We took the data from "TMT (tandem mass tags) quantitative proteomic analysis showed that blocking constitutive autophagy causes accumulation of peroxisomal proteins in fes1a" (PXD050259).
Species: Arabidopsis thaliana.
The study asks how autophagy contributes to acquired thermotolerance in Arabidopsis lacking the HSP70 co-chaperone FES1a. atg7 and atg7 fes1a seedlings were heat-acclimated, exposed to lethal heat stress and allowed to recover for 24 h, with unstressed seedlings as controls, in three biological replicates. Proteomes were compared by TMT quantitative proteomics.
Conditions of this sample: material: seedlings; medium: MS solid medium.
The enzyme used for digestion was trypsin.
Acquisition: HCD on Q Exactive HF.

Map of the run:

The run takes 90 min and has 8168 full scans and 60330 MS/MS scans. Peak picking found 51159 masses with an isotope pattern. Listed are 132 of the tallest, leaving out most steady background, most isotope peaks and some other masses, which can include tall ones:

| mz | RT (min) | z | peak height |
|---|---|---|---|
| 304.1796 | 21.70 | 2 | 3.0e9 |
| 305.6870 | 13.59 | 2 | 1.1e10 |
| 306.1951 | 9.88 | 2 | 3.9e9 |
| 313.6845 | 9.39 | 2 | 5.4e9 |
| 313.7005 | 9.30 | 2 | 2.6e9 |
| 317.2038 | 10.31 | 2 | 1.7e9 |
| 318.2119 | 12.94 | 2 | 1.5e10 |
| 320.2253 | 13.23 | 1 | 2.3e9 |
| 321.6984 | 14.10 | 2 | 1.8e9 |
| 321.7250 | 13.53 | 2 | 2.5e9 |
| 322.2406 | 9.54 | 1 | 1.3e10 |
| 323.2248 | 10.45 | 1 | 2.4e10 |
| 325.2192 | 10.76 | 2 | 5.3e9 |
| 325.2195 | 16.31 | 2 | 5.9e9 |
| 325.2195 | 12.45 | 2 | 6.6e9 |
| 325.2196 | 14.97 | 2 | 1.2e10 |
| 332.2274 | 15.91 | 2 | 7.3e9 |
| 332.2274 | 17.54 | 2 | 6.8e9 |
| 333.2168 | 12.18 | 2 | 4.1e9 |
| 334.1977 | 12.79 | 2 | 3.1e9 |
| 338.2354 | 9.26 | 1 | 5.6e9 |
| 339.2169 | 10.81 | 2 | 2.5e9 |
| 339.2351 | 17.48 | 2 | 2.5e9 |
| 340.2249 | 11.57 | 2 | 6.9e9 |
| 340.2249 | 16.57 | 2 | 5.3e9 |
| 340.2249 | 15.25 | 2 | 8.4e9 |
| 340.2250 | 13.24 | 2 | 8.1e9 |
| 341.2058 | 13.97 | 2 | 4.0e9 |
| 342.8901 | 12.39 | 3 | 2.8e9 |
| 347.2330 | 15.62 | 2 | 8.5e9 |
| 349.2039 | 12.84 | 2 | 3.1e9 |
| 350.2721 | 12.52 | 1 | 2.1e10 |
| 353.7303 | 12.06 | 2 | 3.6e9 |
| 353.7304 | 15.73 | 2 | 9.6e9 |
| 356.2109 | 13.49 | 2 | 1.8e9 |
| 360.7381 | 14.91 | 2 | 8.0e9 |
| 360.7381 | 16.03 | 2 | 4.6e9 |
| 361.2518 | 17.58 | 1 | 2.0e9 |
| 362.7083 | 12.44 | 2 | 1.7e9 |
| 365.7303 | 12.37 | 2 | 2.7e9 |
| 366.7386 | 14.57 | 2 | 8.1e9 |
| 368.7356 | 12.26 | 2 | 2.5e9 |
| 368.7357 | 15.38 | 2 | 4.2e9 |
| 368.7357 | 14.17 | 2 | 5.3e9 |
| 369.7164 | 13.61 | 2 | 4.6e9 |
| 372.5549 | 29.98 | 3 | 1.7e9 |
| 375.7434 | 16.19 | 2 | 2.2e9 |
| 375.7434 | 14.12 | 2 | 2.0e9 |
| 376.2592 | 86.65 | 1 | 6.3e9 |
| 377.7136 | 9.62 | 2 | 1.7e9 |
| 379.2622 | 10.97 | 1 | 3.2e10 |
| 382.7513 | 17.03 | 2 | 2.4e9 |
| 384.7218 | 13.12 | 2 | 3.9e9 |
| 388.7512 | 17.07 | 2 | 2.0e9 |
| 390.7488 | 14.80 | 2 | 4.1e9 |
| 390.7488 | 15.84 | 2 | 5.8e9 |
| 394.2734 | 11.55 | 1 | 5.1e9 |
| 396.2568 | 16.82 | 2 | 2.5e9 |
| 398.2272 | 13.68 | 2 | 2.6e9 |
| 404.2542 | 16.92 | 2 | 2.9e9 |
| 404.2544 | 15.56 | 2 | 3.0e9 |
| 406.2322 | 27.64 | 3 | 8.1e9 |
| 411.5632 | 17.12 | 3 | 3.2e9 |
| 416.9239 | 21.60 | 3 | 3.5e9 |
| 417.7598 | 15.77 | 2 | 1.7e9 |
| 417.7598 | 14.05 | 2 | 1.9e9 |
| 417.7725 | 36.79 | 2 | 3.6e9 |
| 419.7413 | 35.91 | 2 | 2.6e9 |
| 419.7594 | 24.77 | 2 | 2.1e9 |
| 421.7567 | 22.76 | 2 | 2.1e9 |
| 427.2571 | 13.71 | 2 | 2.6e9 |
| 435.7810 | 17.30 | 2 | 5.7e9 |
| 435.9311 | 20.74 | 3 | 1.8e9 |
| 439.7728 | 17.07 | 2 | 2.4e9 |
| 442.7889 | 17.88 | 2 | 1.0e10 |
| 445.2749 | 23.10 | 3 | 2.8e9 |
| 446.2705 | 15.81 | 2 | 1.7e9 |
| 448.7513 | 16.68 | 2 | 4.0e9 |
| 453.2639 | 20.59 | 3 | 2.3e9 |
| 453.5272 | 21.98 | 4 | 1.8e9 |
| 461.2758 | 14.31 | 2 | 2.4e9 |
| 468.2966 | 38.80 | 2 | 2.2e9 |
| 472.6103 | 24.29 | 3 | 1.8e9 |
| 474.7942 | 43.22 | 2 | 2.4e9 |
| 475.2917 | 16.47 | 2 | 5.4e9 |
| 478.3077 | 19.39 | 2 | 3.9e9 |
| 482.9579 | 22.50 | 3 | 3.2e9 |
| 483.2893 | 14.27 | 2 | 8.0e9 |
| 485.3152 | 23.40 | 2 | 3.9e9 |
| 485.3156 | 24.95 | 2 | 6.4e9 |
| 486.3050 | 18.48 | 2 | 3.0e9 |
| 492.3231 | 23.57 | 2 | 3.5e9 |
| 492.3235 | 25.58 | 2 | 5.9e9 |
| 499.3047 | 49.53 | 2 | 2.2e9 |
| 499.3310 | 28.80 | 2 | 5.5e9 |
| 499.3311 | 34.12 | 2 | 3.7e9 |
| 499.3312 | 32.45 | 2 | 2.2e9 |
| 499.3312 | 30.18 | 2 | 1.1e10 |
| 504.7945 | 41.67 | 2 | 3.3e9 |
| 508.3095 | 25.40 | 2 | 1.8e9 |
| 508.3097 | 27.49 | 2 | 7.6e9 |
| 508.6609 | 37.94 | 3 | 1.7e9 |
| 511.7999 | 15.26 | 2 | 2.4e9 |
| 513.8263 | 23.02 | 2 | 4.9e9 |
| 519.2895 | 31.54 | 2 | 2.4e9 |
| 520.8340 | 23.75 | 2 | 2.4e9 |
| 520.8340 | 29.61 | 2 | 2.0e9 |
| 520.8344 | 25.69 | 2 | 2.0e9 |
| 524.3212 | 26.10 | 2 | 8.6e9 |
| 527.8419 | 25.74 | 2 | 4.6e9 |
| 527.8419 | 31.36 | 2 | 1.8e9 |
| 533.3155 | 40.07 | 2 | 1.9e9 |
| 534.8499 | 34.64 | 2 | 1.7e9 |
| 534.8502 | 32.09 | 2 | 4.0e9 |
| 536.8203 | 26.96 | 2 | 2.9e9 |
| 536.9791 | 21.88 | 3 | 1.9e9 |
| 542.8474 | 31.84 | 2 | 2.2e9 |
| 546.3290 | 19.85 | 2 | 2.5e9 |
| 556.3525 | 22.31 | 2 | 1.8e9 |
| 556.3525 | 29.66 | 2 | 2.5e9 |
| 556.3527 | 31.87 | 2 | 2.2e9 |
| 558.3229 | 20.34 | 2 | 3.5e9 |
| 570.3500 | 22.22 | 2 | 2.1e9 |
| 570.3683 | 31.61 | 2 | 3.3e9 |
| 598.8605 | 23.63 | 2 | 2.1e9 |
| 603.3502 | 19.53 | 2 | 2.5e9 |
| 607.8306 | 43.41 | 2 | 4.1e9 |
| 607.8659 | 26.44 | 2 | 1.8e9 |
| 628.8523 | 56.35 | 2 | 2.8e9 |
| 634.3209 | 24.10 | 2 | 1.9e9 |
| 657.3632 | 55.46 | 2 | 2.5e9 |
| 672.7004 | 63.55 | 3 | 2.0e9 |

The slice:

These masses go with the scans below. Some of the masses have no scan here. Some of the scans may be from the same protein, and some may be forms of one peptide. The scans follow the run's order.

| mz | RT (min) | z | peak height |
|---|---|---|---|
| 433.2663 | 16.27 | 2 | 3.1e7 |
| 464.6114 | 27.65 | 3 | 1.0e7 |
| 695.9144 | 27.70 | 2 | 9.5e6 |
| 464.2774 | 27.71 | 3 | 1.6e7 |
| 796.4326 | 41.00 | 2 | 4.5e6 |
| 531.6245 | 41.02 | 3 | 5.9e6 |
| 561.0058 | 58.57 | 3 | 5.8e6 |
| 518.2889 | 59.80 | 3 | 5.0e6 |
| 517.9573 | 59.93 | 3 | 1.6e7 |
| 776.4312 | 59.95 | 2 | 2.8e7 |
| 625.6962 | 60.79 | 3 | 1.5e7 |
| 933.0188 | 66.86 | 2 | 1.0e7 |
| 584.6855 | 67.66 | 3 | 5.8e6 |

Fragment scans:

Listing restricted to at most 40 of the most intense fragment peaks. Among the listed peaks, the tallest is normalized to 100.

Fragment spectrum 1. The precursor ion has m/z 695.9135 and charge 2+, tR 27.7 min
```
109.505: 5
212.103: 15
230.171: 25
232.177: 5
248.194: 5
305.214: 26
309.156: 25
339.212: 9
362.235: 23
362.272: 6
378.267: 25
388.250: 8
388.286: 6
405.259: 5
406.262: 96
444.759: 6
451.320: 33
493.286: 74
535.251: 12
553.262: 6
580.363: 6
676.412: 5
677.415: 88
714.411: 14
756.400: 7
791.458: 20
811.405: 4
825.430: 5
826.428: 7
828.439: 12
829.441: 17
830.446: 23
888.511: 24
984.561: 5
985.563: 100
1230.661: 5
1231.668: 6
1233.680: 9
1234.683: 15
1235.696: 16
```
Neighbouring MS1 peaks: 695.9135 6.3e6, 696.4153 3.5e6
Shortlist:
* [TMTpro]-TPPNPEK[TMTpro] (confidence 0.99)
Peak labels:
ion	m/z
y6	985.563
b1	406.262
y3	677.415
y6(2+)	493.286
y1	451.320
tag ion	305.214
a1	378.267
int(PPN)	309.156
y5	888.511
y4	791.458
int(PN)	212.103
b4	714.411
int(PPNPE)	535.251
y5(2+)	444.759
y2	580.363

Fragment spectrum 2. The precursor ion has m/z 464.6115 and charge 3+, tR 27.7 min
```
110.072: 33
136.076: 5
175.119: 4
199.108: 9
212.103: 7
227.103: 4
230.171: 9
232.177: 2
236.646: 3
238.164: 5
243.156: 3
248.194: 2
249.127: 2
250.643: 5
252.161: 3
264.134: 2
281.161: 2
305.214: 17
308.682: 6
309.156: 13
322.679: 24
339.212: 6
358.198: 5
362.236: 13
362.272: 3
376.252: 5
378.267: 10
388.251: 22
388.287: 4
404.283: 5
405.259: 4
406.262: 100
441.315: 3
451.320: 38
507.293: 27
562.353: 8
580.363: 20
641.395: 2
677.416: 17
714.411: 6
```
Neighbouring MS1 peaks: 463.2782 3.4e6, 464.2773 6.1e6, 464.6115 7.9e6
Shortlist:
* [TMTpro]-TPPNPEK[TMTpro] picked at isotope +1 (confidence 0.95)
Peak labels:
ion	m/z
b1	406.262
y1	451.320
y2	580.363
tag ion	305.214
y3	677.416
int(PPN)	309.156
a1	378.267
int(PE-CO)	199.108
y2-H2O	562.353
int(PN)	212.103
y3(2+)	339.212
b4	714.411
int(PE)	227.103

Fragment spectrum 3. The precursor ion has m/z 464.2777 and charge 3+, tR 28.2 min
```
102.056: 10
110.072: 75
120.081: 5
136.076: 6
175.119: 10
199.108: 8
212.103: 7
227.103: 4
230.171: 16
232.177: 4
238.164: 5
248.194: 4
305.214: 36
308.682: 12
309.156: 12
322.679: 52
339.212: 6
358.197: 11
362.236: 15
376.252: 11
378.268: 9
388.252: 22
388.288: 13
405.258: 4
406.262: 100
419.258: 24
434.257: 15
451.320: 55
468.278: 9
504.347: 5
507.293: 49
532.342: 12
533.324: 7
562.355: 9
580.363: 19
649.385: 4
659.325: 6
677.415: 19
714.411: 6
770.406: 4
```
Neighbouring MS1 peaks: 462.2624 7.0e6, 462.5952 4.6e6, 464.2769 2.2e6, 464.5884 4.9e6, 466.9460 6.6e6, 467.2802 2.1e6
Same neutral mass as scan 1, at another charge. The peaks in common include that scan's b1, b4, y1, y2 and y3.
Shortlist:
* [TMTpro]-TPPNPEK[TMTpro] (confidence 0.98)
Peak labels:
ion	m/z
b1	406.262
y1	451.320
tag ion	305.214
y2	580.363
y3	677.415
int(PPN)	309.156
immonium E	102.056
y2-H2O	562.355
a1	378.268
b4	714.411
y3(2+)	339.212

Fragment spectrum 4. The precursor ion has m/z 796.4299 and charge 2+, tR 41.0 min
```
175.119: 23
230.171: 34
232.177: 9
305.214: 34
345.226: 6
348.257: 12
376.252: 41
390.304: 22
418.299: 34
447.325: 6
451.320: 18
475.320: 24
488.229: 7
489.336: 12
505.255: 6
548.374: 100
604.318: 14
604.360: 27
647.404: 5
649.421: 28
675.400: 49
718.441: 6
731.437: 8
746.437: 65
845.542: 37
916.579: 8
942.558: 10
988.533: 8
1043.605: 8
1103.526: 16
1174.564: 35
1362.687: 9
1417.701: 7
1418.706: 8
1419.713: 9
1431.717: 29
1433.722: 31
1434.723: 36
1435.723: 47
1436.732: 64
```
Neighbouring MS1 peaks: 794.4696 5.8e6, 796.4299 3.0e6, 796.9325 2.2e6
Shortlist:
* [TMTpro]-IAGGQQEVC[Carbamidomethyl]GIR (confidence 0.99)
Peak labels:
ion	m/z
y11	1174.564
b1	418.299
tag ion	305.214
y1	175.119
a1	390.304
y10	1103.526
y5	604.318
b2	489.336
b7	988.533
b5	731.437
y4-NH3	488.229
y3	345.226
y4	505.255

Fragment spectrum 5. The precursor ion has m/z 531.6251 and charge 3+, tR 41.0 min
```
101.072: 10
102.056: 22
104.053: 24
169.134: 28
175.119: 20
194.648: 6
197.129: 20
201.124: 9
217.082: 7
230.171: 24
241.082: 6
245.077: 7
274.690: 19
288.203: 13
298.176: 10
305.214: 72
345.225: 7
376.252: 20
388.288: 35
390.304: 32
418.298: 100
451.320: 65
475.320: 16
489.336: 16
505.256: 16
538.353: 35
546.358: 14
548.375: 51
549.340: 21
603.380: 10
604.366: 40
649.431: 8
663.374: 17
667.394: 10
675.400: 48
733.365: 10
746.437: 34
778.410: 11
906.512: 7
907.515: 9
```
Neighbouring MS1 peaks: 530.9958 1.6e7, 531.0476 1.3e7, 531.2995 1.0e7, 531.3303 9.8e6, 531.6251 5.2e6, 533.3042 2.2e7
Shortlist:
* [TMTpro]-IAGGQQEVC[Carbamidomethyl]GIR picked at isotope +1 (confidence 0.99)
Peak labels:
ion	m/z
b1	418.298
tag ion	305.214
a1	390.304
immonium E	102.056
y1	175.119
b2	489.336
y4	505.256
b3	546.358
y2	288.203
y6	733.365
immonium Q	101.072
b4	603.380
y3	345.225

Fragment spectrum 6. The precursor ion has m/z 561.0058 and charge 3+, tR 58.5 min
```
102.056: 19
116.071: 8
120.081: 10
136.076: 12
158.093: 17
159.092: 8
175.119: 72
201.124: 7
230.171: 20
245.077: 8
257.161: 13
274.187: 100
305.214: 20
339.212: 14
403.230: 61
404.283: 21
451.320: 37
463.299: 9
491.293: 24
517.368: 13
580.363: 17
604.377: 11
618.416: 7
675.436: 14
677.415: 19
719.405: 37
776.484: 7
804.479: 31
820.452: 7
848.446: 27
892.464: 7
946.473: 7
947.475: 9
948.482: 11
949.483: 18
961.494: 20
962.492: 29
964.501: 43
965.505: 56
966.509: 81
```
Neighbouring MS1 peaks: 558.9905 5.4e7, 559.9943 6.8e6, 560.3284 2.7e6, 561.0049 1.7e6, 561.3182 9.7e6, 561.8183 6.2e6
Shortlist:
* [TMTpro]-VLTGEISPEK[TMTpro] (confidence 0.99)
Peak labels:
ion	m/z
y1	451.320
b5	804.479
b1	404.283
tag ion	305.214
immonium E	102.056
y3	677.415
y2	580.363
y3(2+)	339.212
b4	675.436
b2	517.368
b3	618.416
a5	776.484

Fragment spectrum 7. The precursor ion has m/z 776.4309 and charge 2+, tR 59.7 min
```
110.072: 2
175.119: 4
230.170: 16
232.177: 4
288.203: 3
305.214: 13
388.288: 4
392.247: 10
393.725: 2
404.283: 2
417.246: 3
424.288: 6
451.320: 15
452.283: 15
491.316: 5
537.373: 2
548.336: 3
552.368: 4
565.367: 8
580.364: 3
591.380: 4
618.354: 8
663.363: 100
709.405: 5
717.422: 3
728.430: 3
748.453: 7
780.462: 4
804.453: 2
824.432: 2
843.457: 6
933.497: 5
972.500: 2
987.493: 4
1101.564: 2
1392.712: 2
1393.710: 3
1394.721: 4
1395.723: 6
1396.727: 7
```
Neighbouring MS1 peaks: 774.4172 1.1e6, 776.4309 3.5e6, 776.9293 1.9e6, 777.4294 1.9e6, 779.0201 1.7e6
Shortlist:
* [TMTpro]-FIYDEEK[TMTpro] (confidence 0.99)
Peak labels:
ion	m/z
y1	451.320
b1	452.283
tag ion	305.214
b2	565.367
b4	843.457
a1	424.288
y3	709.405
y5	987.493
y2	580.364
b3	728.430
y4	824.432
b5	972.500
a2	537.373

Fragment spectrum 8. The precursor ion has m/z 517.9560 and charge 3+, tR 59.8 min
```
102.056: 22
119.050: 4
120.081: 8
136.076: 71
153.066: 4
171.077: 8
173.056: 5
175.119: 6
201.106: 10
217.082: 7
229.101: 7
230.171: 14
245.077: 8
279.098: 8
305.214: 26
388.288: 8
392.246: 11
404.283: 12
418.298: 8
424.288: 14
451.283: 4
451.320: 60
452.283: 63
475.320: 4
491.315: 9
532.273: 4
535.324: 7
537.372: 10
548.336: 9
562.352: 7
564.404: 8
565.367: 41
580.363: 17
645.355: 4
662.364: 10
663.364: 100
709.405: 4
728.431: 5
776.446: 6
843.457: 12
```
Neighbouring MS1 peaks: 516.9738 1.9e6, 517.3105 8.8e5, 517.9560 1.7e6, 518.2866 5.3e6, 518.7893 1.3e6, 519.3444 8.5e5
Same neutral mass as scan 7, in a different charge state and at about the same time. Shared peaks include that scan's b1, b2, b3, b4, y1, y2 and y3.
Shortlist:
* [TMTpro]-FIYDEEK[TMTpro] (confidence 0.99)
Peak labels:
ion	m/z
immonium Y	136.076
b1	452.283
y1	451.320
b2	565.367
tag ion	305.214
immonium E	102.056
y2	580.363
a1	424.288
b4	843.457
a2	537.372
int(DE)	245.077
immonium F	120.081
int(YD)	279.098
y2-H2O	562.352
int(DE-CO)	217.082
b3	728.431
y3	709.405

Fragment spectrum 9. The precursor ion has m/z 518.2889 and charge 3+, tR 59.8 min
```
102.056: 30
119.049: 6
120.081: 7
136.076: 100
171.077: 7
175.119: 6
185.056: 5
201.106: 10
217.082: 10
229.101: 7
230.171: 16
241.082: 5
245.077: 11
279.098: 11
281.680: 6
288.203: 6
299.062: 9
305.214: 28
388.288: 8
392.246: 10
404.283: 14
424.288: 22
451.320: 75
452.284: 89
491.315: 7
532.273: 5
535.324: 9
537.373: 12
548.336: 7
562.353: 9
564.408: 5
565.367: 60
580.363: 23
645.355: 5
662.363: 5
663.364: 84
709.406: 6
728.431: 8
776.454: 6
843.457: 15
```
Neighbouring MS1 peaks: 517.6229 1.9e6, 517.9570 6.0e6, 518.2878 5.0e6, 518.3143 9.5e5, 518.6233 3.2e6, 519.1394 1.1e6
Shortlist:
* [TMTpro]-FIYDEEK[TMTpro] picked at isotope +1 (confidence 0.99)
Peak labels:
ion	m/z
immonium Y	136.076
b1	452.284
y1	451.320
b2	565.367
immonium E	102.056
tag ion	305.214
y2	580.363
a1	424.288
b4	843.457
a2	537.373
int(YD)	279.098
int(DE)	245.077
int(DE-CO)	217.082
y2-H2O	562.353
b3	728.431
immonium F	120.081
y2-H2O(2+)	281.680
y3	709.406

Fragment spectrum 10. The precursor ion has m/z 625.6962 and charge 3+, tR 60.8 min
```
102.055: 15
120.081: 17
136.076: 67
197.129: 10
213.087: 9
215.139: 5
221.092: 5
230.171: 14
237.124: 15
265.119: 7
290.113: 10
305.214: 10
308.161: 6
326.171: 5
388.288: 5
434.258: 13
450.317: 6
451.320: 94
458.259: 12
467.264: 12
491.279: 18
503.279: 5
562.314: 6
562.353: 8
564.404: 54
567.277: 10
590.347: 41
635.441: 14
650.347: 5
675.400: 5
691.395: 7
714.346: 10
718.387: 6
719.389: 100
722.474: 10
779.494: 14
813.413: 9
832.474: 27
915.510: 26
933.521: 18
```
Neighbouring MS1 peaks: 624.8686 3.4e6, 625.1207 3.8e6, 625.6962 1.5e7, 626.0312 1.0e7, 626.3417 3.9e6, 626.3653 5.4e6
Shortlist:
* [TMTpro]-EGVEITYGSAIK[TMTpro] (confidence 0.99)
Peak labels:
ion	m/z
b4	719.389
y1	451.320
immonium Y	136.076
y2	564.404
b3	590.347
b5	832.474
b6-H2O	915.510
b2	491.279
b6	933.521
int(TY-CO)	237.124
immonium E	102.055
y5	779.494
y3	635.441
b1	434.258
int(IT-H2O)	197.129
tag ion	305.214
y4	722.474
a3	562.353
int(TY)	265.119
a4	691.395
int(IT)	215.139
int(YG)	221.092

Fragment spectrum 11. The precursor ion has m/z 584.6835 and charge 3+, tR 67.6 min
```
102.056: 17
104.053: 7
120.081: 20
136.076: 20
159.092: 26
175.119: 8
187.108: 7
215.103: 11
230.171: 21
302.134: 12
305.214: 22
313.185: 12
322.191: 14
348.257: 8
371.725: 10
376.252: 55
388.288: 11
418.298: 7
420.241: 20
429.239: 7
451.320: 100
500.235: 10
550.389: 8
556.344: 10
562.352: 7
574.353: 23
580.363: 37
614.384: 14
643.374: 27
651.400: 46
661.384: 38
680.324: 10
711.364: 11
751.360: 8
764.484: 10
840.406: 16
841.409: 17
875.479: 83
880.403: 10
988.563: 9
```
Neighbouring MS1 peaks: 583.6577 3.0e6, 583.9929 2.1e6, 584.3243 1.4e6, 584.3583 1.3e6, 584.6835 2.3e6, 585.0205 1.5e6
Shortlist:
* [TMTpro]-APTSVDLLAEK[TMTpro] (confidence 0.99)
Peak labels:
ion	m/z
y1	451.320
b6	875.479
b1	376.252
y3	651.400
b4	661.384
y2	580.363
b4-H2O	643.374
b3	574.353
tag ion	305.214
immonium E	102.056
int(SVD)	302.134
int(VD)	215.103
b3-H2O	556.344
int(PTSVD)	500.235
y4	764.484
b7	988.563
a1	348.257
int(SV)	187.108
y2-H2O	562.352

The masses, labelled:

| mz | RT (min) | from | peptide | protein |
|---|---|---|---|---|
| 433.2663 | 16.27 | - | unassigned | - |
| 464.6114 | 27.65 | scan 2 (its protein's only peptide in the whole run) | [TMTpro]-TPPNPEK[TMTpro] picked at isotope +1 | TIC55 (rests on one peptide) |
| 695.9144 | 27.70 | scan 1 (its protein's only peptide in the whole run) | [TMTpro]-TPPNPEK[TMTpro] | TIC55 (rests on one peptide) |
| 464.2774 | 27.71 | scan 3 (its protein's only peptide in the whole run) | [TMTpro]-TPPNPEK[TMTpro] | TIC55 (rests on one peptide) |
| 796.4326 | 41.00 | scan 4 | [TMTpro]-IAGGQQEVC[Carbamidomethyl]GIR | SDF2 |
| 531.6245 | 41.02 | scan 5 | [TMTpro]-IAGGQQEVC[Carbamidomethyl]GIR picked at isotope +1 | SDF2 |
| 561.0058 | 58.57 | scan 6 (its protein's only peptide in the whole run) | [TMTpro]-VLTGEISPEK[TMTpro] | TFIIS (rests on one peptide) |
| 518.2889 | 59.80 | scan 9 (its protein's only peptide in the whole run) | [TMTpro]-FIYDEEK[TMTpro] picked at isotope +1 | hypothetical protein (A0A7G2DYR0) (rests on one peptide) |
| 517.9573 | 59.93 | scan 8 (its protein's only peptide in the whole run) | [TMTpro]-FIYDEEK[TMTpro] | hypothetical protein (A0A7G2DYR0) (rests on one peptide) |
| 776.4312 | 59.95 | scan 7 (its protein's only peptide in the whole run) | [TMTpro]-FIYDEEK[TMTpro] | hypothetical protein (A0A7G2DYR0) (rests on one peptide) |
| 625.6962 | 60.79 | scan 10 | [TMTpro]-EGVEITYGSAIK[TMTpro] | SDF2 |
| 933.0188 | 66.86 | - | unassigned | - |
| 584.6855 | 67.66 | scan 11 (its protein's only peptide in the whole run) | [TMTpro]-APTSVDLLAEK[TMTpro] | NFXL1 (rests on one peptide) |

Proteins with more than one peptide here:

- Scans 4, 5 and 10: 2 peptides of Stromal cell-derived factor 2-like protein (SDF2, Q93ZE8). These scans cover residues 33-44 and 184-195 of its 218 residues.